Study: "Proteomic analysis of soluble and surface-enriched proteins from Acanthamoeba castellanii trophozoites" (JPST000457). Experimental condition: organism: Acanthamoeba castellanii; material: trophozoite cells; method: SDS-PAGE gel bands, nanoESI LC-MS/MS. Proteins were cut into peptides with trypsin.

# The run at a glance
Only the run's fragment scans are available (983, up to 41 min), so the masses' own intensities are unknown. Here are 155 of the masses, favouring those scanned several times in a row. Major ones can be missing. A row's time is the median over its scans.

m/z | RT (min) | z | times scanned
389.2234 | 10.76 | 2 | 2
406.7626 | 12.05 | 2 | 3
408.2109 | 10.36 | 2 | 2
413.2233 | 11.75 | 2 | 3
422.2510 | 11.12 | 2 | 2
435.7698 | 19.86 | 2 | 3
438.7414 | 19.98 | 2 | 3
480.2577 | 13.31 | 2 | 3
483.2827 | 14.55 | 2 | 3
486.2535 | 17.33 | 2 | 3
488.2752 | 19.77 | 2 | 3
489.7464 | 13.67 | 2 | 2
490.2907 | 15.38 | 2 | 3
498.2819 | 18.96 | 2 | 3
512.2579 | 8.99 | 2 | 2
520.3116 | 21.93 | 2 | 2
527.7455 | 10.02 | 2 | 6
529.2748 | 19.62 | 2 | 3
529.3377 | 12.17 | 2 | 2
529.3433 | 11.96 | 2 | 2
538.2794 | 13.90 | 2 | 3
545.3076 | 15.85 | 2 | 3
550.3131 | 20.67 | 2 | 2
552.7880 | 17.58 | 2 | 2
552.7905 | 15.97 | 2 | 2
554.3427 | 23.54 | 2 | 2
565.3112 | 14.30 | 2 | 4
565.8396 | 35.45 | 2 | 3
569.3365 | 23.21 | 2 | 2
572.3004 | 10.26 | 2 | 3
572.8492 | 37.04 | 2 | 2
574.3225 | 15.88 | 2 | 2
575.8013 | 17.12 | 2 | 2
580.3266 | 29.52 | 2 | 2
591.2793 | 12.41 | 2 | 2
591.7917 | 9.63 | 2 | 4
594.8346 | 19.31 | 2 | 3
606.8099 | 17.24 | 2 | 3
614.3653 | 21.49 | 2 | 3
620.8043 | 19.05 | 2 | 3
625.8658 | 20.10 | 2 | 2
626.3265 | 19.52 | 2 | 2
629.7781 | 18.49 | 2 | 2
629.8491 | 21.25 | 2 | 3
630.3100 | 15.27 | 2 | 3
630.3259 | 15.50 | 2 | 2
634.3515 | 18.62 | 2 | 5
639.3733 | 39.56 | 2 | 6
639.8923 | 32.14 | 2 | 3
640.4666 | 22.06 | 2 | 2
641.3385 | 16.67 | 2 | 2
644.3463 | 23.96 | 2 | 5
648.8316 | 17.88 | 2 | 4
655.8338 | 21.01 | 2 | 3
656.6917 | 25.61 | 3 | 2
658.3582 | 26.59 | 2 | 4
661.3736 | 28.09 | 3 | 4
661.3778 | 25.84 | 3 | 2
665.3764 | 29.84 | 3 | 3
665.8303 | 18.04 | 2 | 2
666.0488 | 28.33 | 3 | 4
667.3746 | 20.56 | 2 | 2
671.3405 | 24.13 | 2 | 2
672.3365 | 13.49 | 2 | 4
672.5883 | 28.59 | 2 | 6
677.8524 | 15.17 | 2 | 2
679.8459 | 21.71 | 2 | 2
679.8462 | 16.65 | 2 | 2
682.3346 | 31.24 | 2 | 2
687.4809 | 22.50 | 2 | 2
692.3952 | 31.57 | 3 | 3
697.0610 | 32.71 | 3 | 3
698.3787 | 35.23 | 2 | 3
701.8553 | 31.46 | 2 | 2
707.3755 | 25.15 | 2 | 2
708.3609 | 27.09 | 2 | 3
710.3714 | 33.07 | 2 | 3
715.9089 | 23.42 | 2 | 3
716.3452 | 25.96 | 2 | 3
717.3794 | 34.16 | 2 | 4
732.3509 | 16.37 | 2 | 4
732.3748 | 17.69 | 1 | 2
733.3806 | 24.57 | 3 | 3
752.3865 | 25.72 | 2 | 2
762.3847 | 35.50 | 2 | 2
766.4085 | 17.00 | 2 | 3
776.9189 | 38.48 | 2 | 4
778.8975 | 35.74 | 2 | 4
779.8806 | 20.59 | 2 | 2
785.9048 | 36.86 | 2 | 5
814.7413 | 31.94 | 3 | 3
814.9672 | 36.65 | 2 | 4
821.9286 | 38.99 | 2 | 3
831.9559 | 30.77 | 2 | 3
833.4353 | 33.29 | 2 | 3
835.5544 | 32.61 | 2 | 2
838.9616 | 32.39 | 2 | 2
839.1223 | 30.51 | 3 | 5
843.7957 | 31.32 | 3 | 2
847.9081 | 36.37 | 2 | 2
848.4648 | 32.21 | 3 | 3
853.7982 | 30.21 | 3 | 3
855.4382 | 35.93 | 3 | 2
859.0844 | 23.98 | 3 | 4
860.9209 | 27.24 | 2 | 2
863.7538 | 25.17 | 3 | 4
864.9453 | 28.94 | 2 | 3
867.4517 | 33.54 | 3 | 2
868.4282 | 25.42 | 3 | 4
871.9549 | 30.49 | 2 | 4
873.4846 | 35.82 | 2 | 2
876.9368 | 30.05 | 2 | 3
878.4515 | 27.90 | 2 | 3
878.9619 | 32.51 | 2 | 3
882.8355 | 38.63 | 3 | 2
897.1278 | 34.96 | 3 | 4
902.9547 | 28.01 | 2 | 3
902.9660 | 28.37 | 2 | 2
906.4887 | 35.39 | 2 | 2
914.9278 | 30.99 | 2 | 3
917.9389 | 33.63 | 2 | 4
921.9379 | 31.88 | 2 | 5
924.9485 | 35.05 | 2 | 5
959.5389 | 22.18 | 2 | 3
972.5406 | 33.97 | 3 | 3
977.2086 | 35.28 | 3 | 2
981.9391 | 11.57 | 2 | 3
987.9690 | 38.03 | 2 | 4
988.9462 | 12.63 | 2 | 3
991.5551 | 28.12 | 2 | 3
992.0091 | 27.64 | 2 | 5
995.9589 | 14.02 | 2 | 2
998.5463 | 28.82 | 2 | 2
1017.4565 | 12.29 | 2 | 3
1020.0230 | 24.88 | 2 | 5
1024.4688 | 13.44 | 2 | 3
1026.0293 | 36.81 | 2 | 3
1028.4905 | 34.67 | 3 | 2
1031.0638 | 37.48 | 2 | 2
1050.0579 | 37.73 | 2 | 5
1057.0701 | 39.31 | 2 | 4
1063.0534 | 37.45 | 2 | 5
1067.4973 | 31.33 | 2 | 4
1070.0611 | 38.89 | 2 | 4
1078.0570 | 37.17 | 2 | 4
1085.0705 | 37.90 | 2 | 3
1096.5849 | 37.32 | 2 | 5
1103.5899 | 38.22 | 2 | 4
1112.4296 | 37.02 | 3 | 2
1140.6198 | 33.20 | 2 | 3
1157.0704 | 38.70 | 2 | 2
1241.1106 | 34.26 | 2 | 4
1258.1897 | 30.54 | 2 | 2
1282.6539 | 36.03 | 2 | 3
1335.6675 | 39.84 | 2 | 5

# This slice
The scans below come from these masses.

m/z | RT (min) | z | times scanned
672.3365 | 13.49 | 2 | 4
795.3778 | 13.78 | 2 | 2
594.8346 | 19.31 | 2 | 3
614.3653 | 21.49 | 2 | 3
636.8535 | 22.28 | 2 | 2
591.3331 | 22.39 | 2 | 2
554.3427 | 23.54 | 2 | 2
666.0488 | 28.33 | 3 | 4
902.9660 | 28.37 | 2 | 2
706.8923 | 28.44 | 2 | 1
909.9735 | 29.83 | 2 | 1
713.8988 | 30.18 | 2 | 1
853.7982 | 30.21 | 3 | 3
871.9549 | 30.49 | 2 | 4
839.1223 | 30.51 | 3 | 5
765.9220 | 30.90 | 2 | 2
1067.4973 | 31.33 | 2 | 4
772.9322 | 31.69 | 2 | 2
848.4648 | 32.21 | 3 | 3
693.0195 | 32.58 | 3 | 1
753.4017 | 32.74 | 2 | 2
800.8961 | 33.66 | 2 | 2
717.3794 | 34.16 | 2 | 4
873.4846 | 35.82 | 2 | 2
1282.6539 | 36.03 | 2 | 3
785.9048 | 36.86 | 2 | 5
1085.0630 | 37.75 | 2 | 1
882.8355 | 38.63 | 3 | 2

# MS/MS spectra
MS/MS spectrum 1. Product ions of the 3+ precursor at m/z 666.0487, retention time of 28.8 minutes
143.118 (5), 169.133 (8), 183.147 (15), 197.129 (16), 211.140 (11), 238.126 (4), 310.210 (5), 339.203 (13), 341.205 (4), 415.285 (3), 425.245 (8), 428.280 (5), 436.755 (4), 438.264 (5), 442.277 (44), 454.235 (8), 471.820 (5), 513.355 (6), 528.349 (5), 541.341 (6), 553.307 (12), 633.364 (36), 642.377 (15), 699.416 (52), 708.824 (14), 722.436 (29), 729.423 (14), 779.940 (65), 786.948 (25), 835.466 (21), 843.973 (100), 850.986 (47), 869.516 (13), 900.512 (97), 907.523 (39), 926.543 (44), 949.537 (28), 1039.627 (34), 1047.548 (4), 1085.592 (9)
Peaks accounted for:
442.277: y_4
541.341: y_5 +V
699.416: y_7 +GT
869.516: y_9 +GI
926.543: y_10 +G
1039.627: y_11 +I
722.436: y_14(2+) +VYK(+14.02)
779.940: y_15(2+) +D
843.973: y_16(2+) +Q
900.512: y_17(2+) +L
197.129: b_2 +VP
310.210: b_3 +L
438.264: b_4 +Q
553.307: b_5 +D
425.245: y_4-17
341.205: y_7-18(2+)
835.466: y_16-17(2+)
169.133: a_2
339.203: internal PLQ
Proposed sequence: VPLQDVYK(+14.02)IGGIGTVPVGR(+14.02) 0.75; alternatively VPLQD(+14.02)VYKIGGIGTVPVGR(+14.02) 0.10

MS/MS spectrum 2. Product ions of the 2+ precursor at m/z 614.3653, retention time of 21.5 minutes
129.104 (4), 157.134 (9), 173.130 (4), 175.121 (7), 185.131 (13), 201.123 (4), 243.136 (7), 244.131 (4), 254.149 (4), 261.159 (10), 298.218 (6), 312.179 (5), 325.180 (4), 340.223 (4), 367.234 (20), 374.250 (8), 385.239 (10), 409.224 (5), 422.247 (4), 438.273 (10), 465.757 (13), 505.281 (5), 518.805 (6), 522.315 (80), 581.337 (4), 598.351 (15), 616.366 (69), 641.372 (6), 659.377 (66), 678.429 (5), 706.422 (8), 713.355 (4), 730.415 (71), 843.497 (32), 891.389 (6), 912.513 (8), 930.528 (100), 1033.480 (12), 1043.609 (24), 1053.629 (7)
Peaks accounted for:
175.121: y_1 +R
312.179: y_2 +H
522.315: y_4 +PL
659.377: y_5 +H
730.415: y_6 +A
843.497: y_7 +I
422.247: y_7(2+)
930.528: y_8 +S
1043.609: y_9 +I
185.131: b_2 +AL
298.218: b_3 +I
385.239: b_4 +S
706.422: b_7 +IAH
1053.629: b_10 +PLH
505.281: y_4-17
912.513: y_8-18
367.234: b_4-18
157.134: a_2
678.429: a_7
173.130: internal IS-28
201.123: internal IS
409.224: internal SIAH
Proposed sequence: ALISIAHPLHR 0.99

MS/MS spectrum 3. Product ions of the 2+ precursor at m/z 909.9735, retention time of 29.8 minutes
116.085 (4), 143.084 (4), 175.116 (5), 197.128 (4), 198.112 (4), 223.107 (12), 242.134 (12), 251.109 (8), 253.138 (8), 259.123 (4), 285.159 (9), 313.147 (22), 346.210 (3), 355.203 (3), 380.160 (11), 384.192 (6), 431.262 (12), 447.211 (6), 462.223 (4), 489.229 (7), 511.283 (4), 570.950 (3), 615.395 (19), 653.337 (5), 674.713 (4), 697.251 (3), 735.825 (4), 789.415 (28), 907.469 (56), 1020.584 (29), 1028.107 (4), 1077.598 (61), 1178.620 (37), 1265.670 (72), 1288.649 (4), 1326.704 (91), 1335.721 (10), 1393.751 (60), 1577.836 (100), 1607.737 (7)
Peaks accounted for:
175.116: y_1 +R
431.262: y_3 +E(+14.02)L
1020.584: y_8
1077.598: y_9 +G
1178.620: y_10 +T
1265.670: y_11 +S
1393.751: y_13 +GA
1577.836: y_15 +PS
789.415: y_15(2+)
143.084: b_2 +AA
197.128: internal VP
Proposed sequence: AAVPSGASTGIYEAIE(+14.02)LR 0.85

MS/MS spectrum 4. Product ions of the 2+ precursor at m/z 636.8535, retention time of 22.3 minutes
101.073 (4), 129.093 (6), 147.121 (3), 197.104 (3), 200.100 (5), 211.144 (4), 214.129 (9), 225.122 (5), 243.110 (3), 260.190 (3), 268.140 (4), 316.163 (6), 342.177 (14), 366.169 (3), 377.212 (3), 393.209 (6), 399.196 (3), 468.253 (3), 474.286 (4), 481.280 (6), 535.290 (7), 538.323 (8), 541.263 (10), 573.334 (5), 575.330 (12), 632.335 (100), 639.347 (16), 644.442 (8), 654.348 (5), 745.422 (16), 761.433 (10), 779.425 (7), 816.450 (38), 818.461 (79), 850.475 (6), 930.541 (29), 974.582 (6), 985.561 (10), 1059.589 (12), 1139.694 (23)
Peaks accounted for:
260.190: y_2 +IK
474.286: y_4 +E(+14.02)A
575.330: y_5 +T
761.433: y_7 +SV
818.461: y_8 +G
1059.589: y_10 +QI
342.177: b_3 +VNQ
Proposed sequence: VNQIGSVTE(+14.02)AIK 0.85

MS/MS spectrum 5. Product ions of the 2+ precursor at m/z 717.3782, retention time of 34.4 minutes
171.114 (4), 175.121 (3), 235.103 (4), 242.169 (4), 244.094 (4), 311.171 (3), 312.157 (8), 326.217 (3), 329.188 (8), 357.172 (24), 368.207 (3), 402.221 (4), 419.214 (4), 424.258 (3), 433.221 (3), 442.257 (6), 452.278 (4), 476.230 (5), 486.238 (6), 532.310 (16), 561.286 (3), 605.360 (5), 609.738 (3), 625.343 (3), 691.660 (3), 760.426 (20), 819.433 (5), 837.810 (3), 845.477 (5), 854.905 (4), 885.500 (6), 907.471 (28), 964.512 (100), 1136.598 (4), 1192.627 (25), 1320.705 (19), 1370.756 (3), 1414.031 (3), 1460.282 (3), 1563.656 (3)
Peaks accounted for:
175.121: y_1 +R
532.310: y_4 +LTE(+14.02)
760.426: y_6 +LD
964.512: y_8 +GF
1192.627: y_10 +DL
1320.705: y_12 +GA
171.114: b_2 +LG
357.172: b_4 +AD
244.094: internal GAD
Proposed sequence: LGADLGFLDLTE(+14.02)R 0.85

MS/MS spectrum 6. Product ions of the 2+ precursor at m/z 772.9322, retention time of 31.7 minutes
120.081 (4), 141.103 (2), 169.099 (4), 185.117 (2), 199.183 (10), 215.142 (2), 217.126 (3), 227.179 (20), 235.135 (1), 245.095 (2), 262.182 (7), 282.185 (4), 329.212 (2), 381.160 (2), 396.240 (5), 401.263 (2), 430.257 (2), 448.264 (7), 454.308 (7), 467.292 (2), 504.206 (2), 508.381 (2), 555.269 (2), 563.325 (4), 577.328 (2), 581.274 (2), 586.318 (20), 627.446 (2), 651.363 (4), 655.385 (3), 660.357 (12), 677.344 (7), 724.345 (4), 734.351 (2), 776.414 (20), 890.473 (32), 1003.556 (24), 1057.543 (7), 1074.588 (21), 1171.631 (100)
Peaks accounted for: none
Proposed sequence: none found

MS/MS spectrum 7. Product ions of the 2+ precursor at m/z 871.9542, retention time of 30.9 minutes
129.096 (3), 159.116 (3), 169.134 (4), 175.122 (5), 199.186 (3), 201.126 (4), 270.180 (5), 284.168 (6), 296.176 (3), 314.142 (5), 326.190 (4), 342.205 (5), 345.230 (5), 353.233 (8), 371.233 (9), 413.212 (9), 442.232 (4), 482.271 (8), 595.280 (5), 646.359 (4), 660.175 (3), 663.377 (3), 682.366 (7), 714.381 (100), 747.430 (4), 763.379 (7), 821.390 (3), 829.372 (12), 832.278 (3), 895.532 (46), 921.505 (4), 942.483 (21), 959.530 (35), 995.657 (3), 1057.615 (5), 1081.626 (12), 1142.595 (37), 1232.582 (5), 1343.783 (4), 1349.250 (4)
Peaks accounted for:
175.122: y_1 +R
345.230: y_3 +GI
714.381: y_6 +PE(+14.02)E
942.483: y_8 +LD
1142.595: y_10 +SL
270.180: b_3 +GLV
371.233: b_4 +T
201.126: internal VT
342.205: internal LLD
Proposed sequence: GLVTETSLLDPE(+14.02)EGIR 0.20; alternatively GLVTETSLLDPEE(+14.02)GIR 0.20

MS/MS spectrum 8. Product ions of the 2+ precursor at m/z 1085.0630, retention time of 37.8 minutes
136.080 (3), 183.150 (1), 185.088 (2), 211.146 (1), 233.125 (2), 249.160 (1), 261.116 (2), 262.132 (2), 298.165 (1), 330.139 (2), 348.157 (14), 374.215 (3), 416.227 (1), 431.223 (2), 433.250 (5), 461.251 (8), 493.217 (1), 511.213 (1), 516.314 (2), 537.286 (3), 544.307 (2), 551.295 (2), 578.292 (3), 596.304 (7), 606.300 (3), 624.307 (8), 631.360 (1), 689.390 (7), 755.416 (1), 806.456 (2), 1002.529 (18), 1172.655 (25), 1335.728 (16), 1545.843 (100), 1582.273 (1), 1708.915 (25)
Peaks accounted for:
689.390: y_6
1002.529: y_9 +GE(+14.02)L
1172.655: y_11 +GL
1335.728: y_12 +Y
1545.843: y_14 +PL
1708.915: y_15 +Y
348.157: b_3 +SPY
461.251: b_4 +I
624.307: b_5 +Y
330.139: b_3-18
606.300: b_5-18
433.250: a_4
183.150: internal PL-28
211.146: internal PL
Proposed sequence: SPYIYPLYGLGE(+14.02)LPQAFAR 0.30

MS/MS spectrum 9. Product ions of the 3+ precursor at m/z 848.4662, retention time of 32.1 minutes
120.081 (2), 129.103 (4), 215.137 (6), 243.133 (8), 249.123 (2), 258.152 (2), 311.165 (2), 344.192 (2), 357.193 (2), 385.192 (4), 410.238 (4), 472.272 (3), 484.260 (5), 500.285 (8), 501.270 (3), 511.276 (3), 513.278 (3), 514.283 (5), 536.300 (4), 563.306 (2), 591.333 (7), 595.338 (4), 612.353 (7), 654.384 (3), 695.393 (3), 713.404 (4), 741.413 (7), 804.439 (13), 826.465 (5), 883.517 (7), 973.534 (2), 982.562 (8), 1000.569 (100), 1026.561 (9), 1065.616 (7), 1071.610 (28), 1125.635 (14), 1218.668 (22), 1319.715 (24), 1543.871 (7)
Peaks accounted for:
591.333: y_5
804.439: y_7 +NV
1000.569: y_9 +PV
1071.610: y_10 +A
536.300: y_10(2+)
1218.668: y_11 +F
1319.715: y_12 +T
243.133: b_2 +VE(+14.02)
1026.561: b_10
1125.635: b_11 +V
1543.871: b_15
129.103: y_1-18
472.272: y_4-18
982.562: y_9-18
595.338: b_6-18
654.384: b_13-18(2+)
215.137: a_2
249.123: internal TF
385.192: internal PGMV
410.238: internal PVNV
484.260: internal PGMVV
120.081: F immonium
Proposed sequence: VE(+14.02)TGVLKPGMVVTFAPVNVTTE(+14.02)VK 0.40

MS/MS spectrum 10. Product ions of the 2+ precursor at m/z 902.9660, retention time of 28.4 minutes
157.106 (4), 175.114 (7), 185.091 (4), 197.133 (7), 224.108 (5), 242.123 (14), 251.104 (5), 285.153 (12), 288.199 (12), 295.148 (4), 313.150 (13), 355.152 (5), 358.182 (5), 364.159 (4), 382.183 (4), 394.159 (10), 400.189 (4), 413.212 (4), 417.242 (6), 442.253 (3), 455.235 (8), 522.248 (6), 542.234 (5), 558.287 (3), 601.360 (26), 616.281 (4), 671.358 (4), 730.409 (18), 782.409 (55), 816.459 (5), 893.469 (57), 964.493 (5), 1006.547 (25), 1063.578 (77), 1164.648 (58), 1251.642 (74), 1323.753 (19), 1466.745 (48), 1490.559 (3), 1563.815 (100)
Relative to scan 3, the neutral mass is about 14.01 Da lighter. Moved by the same mass: scan 3's y_3 to 417.242, y_8 to 1006.547, y_9 to 1063.578, y_11 to 1251.642, y_15 to 1563.815.
Peaks accounted for:
288.199: y_2 +LR
417.242: y_3 +E
601.360: y_5 +AI
730.409: y_6 +E
893.469: y_7 +Y
1006.547: y_8 +I
1063.578: y_9 +G
1164.648: y_10 +T
1251.642: y_11 +S
1466.745: y_14 +SGA
1563.815: y_15 +P
782.409: y_15(2+)
185.091: internal PS
313.150: internal PSGA
Proposed sequence: AAVPSGASTGIYEAIELR 0.90; alternatively AAVPSGASTGIYEALELR 0.10

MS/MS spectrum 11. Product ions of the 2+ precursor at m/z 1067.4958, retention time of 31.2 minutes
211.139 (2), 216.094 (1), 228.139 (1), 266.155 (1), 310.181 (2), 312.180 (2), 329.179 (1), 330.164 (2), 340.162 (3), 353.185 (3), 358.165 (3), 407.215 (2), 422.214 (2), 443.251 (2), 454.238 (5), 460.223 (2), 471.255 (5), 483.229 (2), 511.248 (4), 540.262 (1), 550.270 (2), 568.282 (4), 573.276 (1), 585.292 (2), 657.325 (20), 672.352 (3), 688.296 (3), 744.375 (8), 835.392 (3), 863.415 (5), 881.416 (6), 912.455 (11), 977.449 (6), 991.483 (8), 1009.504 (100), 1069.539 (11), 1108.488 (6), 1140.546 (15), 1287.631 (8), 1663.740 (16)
Peaks accounted for:
310.181: y_2 +YK
657.325: y_5 +P(+15.99)AY
912.455: y_8 +PAS
1009.504: y_9 +P
1140.546: y_10 +M
1287.631: y_11 +F
1663.740: y_15
358.165: b_4
471.255: b_5 +L
585.292: b_7 +GG
991.483: y_9-18
340.162: b_4-18
454.238: b_5-17
511.248: b_6-17
568.282: b_7-17
977.449: b_10-17
1108.488: b_11-17
353.185: internal PPAS
Proposed sequence: AATNLGGFDFMPPASP(+15.99)AYYK 0.90

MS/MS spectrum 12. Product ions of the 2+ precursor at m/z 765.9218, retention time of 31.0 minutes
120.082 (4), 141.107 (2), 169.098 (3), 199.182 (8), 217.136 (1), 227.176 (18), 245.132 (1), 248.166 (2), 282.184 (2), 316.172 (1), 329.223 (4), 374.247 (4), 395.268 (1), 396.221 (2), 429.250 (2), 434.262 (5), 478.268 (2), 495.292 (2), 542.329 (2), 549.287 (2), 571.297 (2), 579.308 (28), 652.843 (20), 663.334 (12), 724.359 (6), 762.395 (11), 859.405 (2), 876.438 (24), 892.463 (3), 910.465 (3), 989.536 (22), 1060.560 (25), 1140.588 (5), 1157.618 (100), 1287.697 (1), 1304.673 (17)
Peaks accounted for:
434.262: y_4
549.287: y_5 +D
663.334: y_6 +N
762.395: y_7 +V
876.438: y_8 +N
989.536: y_9 +L
1060.560: y_10 +A
1157.618: y_11 +P
579.308: y_11(2+)
1304.673: y_12 +F
652.843: y_12(2+)
227.176: b_2 +LL
374.247: b_3 +F
542.329: b_5 +PA
329.223: y_3-18
859.405: y_8-17
1140.588: y_11-17
199.182: a_2
169.098: internal PA
396.221: internal PALN
429.250: internal LFPA
495.292: internal PALNV
120.082: F immonium
Proposed sequence: LLFPALNVNDSVTK 0.99

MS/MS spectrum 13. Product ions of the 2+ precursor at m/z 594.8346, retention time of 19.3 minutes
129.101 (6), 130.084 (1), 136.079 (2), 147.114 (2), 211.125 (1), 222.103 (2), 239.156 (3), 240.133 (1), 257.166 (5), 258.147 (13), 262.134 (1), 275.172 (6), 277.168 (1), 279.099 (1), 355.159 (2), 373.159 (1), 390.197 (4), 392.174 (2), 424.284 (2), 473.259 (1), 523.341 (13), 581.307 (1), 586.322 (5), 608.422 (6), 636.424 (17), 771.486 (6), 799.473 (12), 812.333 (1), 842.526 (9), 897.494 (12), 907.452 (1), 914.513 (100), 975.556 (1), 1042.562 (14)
Peaks accounted for:
147.114: y_1 +K
275.172: y_2 +Q
390.197: y_3 +D
975.556: y_8
523.341: b_5
636.424: b_6 +I
799.473: b_7 +Y
914.513: b_8 +D
1042.562: b_9 +Q
130.084: y_1-17
258.147: y_2-17
897.494: b_8-17
771.486: a_7
586.322: parent-17(2+)
279.099: internal YD
Proposed sequence: RGPLVIYDQK 0.99

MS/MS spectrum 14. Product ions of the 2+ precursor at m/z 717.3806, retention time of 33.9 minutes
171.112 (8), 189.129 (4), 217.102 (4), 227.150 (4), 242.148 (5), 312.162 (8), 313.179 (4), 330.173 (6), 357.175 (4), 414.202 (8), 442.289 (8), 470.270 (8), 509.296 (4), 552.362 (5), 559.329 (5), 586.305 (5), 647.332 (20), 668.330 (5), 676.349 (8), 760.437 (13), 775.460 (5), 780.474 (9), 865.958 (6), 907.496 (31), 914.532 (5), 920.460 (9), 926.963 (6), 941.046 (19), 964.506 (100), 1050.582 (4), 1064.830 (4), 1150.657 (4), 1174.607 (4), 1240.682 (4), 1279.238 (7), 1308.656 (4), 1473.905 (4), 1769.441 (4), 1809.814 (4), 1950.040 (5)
Peaks accounted for: none
Proposed sequence: no peptide assigned

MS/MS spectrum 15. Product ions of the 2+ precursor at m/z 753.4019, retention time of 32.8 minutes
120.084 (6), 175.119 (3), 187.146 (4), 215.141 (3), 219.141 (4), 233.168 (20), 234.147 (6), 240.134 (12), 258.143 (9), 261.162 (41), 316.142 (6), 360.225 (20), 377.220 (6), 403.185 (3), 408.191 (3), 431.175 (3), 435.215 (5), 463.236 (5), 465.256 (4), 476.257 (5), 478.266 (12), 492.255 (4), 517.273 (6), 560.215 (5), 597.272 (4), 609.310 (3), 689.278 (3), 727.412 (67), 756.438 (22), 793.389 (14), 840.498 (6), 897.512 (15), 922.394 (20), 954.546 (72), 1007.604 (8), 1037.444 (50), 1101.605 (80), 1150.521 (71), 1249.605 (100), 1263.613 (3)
Peaks accounted for:
175.119: y_1 +R
517.273: y_4 +VQD
727.412: y_6 +PI
840.498: y_7 +L
897.512: y_8 +G
954.546: y_9 +G
1101.605: y_10 +F
258.143: b_3 +ASV
609.310: b_6 +FFG
240.134: b_3-18
120.084: F immonium
Proposed sequence: ASVFFGGLPIVQDR 0.99

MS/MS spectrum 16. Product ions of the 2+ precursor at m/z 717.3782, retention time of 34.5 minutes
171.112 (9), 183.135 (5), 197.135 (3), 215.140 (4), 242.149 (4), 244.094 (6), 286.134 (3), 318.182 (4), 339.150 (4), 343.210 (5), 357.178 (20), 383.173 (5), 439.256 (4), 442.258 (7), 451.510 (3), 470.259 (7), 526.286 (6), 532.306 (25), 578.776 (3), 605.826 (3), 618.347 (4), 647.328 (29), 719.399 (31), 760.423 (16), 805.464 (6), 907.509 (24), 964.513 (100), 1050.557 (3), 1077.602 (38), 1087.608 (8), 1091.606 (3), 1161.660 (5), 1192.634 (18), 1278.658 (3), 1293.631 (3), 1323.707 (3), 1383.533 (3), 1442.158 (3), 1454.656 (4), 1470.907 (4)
The same precursor as scan 5 and at about the same time. Shared peaks include that scan's b_2, b_4, y_4, y_6, y_8 and y_10.
Peaks accounted for:
318.182: y_2 +E(+14.02)R
532.306: y_4 +LT
647.328: y_5 +D
760.423: y_6 +L
964.513: y_8 +GF
1077.602: y_9 +L
1192.634: y_10 +D
171.112: b_2 +LG
242.149: b_3 +A
357.178: b_4 +D
470.259: b_5 +L
215.140: internal LT
244.094: internal GAD
Proposed sequence: LGADLGFLDLTE(+14.02)R 0.80; alternatively LGADLGFLDLTER(+14.02) 0.05

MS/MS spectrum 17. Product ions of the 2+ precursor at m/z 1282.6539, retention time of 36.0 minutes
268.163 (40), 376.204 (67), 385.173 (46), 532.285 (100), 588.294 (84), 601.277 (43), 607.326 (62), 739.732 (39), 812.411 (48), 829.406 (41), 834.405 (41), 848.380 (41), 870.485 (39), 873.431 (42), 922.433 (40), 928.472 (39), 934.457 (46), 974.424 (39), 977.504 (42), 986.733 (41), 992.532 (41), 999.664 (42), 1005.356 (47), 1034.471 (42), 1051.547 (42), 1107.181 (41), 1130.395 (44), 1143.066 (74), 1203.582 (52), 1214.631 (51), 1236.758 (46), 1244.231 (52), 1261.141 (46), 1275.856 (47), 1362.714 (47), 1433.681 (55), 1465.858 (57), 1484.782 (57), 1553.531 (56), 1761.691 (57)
Peaks accounted for:
873.431: y_9
Proposed sequence: ILENSPFFVTKEQVGGLSGPGEEK via the M+2 peak 0.50

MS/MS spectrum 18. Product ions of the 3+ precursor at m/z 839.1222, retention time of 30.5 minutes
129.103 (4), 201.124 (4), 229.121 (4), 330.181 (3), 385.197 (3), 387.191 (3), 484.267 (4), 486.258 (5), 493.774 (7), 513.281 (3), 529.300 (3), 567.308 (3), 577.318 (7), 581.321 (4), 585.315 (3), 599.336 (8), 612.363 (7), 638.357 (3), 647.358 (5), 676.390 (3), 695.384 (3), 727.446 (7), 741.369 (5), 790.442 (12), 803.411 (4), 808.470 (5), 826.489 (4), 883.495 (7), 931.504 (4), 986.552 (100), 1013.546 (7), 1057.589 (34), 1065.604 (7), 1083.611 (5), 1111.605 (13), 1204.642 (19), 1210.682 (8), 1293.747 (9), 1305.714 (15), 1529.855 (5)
Peaks accounted for:
577.318: y_5
676.390: y_6 +V
790.442: y_7 +N
986.552: y_9 +PV
493.774: y_9(2+)
1057.589: y_10 +A
529.300: y_10(2+)
1204.642: y_11 +F
1305.714: y_12 +T
229.121: b_2 +VE
387.191: b_4 +TG
486.258: b_5 +V
599.336: b_6 +L
727.446: b_7 +K
1111.605: b_11
1210.682: b_12 +V
1529.855: b_15 +TFA
129.103: y_1-18
330.181: y_6-17(2+)
581.321: b_6-18
1293.747: b_13-18
647.358: b_13-18(2+)
201.124: a_2
Proposed sequence: VETGVLKPGMVVTFAPVNVTTEVK 0.99

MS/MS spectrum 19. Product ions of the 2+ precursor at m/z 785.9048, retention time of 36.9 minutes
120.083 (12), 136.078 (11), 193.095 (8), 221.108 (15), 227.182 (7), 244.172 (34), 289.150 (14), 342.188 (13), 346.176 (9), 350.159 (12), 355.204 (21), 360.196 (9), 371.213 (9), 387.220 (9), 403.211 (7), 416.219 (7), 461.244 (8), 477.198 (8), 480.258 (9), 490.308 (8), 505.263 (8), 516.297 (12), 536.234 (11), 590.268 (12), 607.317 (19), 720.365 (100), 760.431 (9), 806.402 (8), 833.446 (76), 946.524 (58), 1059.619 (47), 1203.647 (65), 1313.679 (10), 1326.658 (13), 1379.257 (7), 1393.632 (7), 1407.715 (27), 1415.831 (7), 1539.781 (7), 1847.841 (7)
Peaks accounted for:
387.220: y_3 +E(+14.02)PK
720.365: y_6 +FGE
833.446: y_7 +I
946.524: y_8 +L
1059.619: y_9 +L
1203.647: y_11 +GS
193.095: a_2
477.198: internal FGEE(+14.02)
120.083: F immonium
136.078: Y immonium
Proposed sequence: YGFGSLLIFGEE(+14.02)PK 0.25; alternatively YGFGSLLIFGE(+14.02)EPK 0.15

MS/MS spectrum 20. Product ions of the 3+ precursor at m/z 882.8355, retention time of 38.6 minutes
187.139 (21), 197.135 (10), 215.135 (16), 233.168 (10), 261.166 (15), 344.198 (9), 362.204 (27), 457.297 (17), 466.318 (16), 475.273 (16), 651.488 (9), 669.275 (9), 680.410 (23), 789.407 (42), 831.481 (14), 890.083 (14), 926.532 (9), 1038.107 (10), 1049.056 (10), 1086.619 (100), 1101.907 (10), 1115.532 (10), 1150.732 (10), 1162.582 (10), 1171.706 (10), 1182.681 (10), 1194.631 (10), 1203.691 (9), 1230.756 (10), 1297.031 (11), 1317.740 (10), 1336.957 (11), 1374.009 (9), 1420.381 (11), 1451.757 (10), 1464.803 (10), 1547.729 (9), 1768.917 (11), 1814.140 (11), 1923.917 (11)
Peaks accounted for:
926.532: y_9
1038.107: y_20(2+)
1086.619: y_21(2+) +P
215.135: b_2 +TI
362.204: b_3 +F
344.198: b_3-18
Proposed sequence: TIFLPVVGLVDPAELRPADLIGVNK 0.60

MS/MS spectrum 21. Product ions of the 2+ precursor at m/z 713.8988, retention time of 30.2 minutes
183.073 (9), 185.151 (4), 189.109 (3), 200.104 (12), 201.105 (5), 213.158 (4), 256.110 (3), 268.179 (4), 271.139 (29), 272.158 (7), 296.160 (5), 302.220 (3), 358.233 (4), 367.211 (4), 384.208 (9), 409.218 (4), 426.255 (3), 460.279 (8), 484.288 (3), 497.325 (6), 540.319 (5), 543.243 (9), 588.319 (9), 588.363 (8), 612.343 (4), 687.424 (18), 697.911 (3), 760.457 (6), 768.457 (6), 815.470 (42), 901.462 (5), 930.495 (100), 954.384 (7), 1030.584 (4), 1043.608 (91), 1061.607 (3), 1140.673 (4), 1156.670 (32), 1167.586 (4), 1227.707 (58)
Peaks accounted for:
302.220: y_2 +LR(+14.02)
460.279: y_4 +SA
687.424: y_6 +VQ
815.470: y_7 +Q
930.495: y_8 +D
1156.670: y_10 +LL
1227.707: y_11 +A
200.104: b_2 +AQ
271.139: b_3 +A
612.343: b_6 +LLD
183.073: b_2-17
Proposed sequence: AQALLDQVQSALR(+14.02) 0.85

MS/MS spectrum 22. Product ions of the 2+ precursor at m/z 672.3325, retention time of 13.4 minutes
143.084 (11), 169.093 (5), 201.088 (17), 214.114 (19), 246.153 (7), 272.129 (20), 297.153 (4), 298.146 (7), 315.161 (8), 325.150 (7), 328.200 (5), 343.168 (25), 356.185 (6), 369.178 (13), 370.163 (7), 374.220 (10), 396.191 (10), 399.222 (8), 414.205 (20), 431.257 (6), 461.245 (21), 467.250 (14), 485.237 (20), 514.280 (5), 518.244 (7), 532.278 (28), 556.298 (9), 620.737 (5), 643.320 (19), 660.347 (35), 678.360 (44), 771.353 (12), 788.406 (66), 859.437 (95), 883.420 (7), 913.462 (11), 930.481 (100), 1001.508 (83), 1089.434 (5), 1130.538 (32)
Peaks accounted for: none
Proposed sequence: no confident match

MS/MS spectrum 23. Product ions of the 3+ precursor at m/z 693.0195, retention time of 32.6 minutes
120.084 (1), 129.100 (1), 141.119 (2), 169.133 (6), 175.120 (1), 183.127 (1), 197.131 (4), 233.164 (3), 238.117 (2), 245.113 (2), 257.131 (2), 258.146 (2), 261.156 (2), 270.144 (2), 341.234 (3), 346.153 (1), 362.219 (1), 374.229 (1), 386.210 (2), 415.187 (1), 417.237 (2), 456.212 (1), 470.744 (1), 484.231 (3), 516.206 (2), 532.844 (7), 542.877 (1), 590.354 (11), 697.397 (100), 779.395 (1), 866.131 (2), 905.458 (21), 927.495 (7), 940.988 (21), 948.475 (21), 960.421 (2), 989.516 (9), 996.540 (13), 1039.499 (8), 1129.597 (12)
Peaks accounted for:
1039.499: y_9
905.458: y_16(2+)
940.988: y_17(2+) +A
989.516: y_18(2+) +P
197.131: b_2 +VP
484.231: b_5 +ATD
258.146: y_2-18
779.395: b_8-18
169.133: a_2
270.144: internal PAT
120.084: F immonium
Proposed sequence: VPATDVE(+14.02)ALKSPLMGMFEK 0.25; alternatively VPATD(+14.02)VEALKSPLMGMFEK 0.10

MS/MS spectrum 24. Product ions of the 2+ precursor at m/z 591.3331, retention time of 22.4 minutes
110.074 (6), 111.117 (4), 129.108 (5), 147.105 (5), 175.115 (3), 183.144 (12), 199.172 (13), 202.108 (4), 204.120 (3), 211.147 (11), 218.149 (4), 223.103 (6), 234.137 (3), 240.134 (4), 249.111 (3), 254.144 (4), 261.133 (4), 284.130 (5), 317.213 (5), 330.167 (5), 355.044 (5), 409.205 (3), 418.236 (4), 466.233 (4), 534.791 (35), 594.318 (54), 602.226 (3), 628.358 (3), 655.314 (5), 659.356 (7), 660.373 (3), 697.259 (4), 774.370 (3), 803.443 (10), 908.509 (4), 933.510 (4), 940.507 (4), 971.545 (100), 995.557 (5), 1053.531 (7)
Peaks accounted for:
218.149: y_2 +AK
317.213: y_3 +V
803.443: y_7
971.545: y_9 +PA
534.791: y_10(2+) +P
211.147: b_2 +IP
183.144: a_2
409.205: internal PPAE(+14.02)
Proposed sequence: IPPAE(+14.02)TLEVAK 0.40; alternatively IPPAETLE(+14.02)VAK 0.40

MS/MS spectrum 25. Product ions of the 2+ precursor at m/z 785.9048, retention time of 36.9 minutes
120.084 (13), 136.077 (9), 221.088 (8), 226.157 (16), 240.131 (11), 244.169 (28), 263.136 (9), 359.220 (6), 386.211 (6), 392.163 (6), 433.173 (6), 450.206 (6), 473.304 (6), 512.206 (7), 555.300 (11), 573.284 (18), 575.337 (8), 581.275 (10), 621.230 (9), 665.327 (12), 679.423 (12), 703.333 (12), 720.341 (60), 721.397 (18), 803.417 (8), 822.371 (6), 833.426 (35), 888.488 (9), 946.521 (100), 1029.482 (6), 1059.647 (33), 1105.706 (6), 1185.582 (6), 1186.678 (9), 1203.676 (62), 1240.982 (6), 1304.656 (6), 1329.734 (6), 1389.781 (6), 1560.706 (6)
Peaks accounted for:
244.169: y_2 +PK
573.284: y_5 +GE(+14.02)E
833.426: y_7 +IF
946.521: y_8 +L
1203.676: y_11 +GSL
512.206: b_5
703.333: y_6-17
136.077: Y immonium
Proposed sequence: YGFGSLLIFGE(+14.02)EPK 0.20; alternatively YGFGSLLIFGEE(+14.02)PK 0.20

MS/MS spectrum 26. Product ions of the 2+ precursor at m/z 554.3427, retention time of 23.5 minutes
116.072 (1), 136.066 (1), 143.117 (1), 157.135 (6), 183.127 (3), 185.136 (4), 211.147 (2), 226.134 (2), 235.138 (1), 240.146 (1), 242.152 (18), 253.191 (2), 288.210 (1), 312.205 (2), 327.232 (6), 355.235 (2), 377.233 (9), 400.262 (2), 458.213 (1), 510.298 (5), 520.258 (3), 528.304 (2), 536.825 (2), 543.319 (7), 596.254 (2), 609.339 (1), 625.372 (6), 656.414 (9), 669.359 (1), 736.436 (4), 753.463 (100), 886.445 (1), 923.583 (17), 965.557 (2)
Peaks accounted for:
400.262: y_3 +RPK
543.319: y_4 +E(+14.02)
656.414: y_5 +I
753.463: y_6 +P
377.233: y_6(2+)
923.583: y_8 +GL
242.152: b_3 +ALG
355.235: b_4 +L
736.436: y_6-17
157.135: a_2
Proposed sequence: ALGLPIE(+14.02)RPK 0.90

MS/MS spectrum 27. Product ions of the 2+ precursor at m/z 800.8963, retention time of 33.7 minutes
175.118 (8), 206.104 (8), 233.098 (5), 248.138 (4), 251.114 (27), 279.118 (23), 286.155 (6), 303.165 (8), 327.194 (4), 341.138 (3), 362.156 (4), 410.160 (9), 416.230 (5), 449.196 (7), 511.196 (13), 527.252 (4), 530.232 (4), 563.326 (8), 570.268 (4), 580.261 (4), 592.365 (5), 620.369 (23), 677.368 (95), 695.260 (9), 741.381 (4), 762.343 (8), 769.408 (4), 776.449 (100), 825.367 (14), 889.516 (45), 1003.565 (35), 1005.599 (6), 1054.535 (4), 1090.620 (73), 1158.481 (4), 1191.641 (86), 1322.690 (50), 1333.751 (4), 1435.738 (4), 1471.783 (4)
Peaks accounted for:
175.118: y_1 +R
563.326: y_4 +FLQ
677.368: y_6 +GG
776.449: y_7 +V
889.516: y_8 +L
1003.565: y_9 +N
1090.620: y_10 +S
1191.641: y_11 +T
1322.690: y_12 +M
279.118: b_2 +MF
410.160: b_3 +M
511.196: b_4 +T
825.367: b_7 +SNL
286.155: y_2-17
695.260: b_6-17
Proposed sequence: MFMTSNLVGGFLQR 0.99

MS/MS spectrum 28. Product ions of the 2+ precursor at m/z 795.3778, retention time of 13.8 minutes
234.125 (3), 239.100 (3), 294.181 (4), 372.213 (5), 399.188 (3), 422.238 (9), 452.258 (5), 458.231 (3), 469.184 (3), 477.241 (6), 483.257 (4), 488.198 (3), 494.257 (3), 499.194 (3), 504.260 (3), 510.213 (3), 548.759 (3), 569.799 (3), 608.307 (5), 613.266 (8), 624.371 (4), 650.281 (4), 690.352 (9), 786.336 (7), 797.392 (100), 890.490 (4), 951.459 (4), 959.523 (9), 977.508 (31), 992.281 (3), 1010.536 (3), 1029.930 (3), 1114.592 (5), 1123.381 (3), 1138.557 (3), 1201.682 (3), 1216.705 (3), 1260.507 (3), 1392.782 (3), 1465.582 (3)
Peaks accounted for:
294.181: y_2 +FK
452.258: y_4 +AS
690.352: y_6 +HT
890.490: y_8 +TV
977.508: y_9 +S
608.307: y_11(2+) +TH
613.266: b_6
Proposed sequence: TSADTHSTVHTASFK 0.90

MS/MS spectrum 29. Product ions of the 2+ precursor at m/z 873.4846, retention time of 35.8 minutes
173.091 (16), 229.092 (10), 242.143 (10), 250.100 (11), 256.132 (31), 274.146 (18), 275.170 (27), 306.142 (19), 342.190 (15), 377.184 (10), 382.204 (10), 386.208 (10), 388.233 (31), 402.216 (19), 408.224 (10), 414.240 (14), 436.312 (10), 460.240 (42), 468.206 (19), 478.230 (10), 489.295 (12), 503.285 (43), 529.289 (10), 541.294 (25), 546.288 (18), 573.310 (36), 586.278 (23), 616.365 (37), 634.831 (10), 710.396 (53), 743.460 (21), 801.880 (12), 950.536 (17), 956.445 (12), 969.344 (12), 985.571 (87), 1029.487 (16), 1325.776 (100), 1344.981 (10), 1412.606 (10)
Peaks accounted for:
275.170: y_3 +AGK
503.285: y_5 +DL
616.365: y_6 +I
985.571: y_9 +LQQ
1325.776: y_13
173.091: b_2 +TA
478.230: b_5 +TFG
256.132: b_3-18
573.310: b_6-18
306.142: internal TFG
377.184: internal ATFG
Proposed sequence: TATFGIGILQQIDLAGK 0.90

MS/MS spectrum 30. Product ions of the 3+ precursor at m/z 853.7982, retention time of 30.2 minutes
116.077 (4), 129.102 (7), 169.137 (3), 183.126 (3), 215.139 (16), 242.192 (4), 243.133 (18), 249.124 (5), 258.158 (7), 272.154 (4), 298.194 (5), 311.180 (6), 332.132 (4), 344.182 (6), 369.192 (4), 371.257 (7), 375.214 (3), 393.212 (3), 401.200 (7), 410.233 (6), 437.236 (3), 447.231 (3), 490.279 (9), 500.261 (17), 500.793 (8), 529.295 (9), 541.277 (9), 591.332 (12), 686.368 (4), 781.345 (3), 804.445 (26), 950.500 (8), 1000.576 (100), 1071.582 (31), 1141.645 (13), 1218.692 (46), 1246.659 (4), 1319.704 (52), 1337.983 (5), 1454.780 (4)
Peaks accounted for:
490.279: y_4
591.332: y_5 +T
804.445: y_7 +NV
1000.576: y_9 +PV
500.793: y_9(2+)
1218.692: y_11 +FA
1319.704: y_12 +T
243.133: b_2 +VE(+14.02)
344.182: b_3 +T
401.200: b_4 +G
1141.645: b_11
129.102: y_1-18
1071.582: y_20-17(2+)
215.139: a_2
249.124: internal TF
Proposed sequence: VE(+14.02)TGVLKPGM(+15.99)VVTFAPVNVTTE(+14.02)VK 0.30; alternatively VE(+14.02)TGVLKP(+15.99)GMVVTFAPVNVTTE(+14.02)VK 0.10

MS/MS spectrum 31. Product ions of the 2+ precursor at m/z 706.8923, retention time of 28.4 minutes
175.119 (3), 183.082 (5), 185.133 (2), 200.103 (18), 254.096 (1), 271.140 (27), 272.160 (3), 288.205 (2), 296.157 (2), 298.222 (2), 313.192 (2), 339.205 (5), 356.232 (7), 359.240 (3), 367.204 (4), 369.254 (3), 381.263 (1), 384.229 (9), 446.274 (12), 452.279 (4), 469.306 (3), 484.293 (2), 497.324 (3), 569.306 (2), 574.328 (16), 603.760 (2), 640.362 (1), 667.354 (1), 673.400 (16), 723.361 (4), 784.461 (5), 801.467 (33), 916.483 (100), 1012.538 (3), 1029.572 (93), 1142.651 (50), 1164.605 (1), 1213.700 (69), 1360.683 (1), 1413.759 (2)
Against scan 21, the neutral mass is about 14.01 Da lighter. Recurring here: that scan's b_2 and b_3. Moved by the same mass: that scan's y_2 to 288.205, y_4 to 446.274, y_6 to 673.400, y_7 to 801.467, y_8 to 916.483.
Peaks accounted for:
175.119: y_1 +R
288.205: y_2 +L
359.240: y_3 +A
446.274: y_4 +S
574.328: y_5 +Q
673.400: y_6 +V
801.467: y_7 +Q
916.483: y_8 +D
1029.572: y_9 +L
1142.651: y_10 +L
1213.700: y_11 +A
200.103: b_2 +AQ
271.140: b_3 +A
384.229: b_4 +L
1012.538: y_9-17
367.204: b_4-17
723.361: b_7-17
356.232: a_4
272.160: internal SAL
Proposed sequence: AQALLDQVQSALR 0.99

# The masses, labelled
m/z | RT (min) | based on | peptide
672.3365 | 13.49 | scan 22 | unassigned
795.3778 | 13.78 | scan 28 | TSADTHSTVHTASFK
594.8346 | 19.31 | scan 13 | RGPLVIYDQK
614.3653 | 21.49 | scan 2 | ALISIAHPLHR
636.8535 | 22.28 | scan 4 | VNQIGSVTE(+14.02)AIK
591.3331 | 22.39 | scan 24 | IPPAE(+14.02)TLEVAK (site uncertain)
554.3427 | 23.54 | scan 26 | ALGLPIE(+14.02)RPK
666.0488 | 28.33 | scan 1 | VPLQDVYK(+14.02)IGGIGTVPVGR(+14.02) (site uncertain)
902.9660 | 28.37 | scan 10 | AAVPSGASTGIYEAIELR
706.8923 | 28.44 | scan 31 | AQALLDQVQSALR
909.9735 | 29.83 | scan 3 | AAVPSGASTGIYEAIE(+14.02)LR
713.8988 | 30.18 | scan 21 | AQALLDQVQSALR(+14.02)
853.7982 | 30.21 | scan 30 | VE(+14.02)TGVLKPGM(+15.99)VVTFAPVNVTTE(+14.02)VK (only a guess)
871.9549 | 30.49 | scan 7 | GLVTETSLLDPE(+14.02)EGIR (only a guess)
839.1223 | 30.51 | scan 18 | VETGVLKPGMVVTFAPVNVTTEVK
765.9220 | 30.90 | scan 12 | LLFPALNVNDSVTK
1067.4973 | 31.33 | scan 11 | AATNLGGFDFMPPASP(+15.99)AYYK
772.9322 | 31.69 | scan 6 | unassigned
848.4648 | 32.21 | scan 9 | VE(+14.02)TGVLKPGMVVTFAPVNVTTE(+14.02)VK (only a guess)
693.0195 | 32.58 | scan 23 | VPATDVE(+14.02)ALKSPLMGMFEK (only a guess)
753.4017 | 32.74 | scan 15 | ASVFFGGLPIVQDR
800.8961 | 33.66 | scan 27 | MFMTSNLVGGFLQR
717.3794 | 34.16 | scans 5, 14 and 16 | LGADLGFLDLTE(+14.02)R
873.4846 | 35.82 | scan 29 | TATFGIGILQQIDLAGK
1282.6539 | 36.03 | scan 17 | ILENSPFFVTKEQVGGLSGPGEEK via the M+2 peak (uncertain)
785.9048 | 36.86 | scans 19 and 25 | YGFGSLLIFGEE(+14.02)PK (only a guess)
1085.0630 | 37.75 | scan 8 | SPYIYPLYGLGE(+14.02)LPQAFAR (only a guess)
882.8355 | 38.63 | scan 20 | TIFLPVVGLVDPAELRPADLIGVNK (uncertain)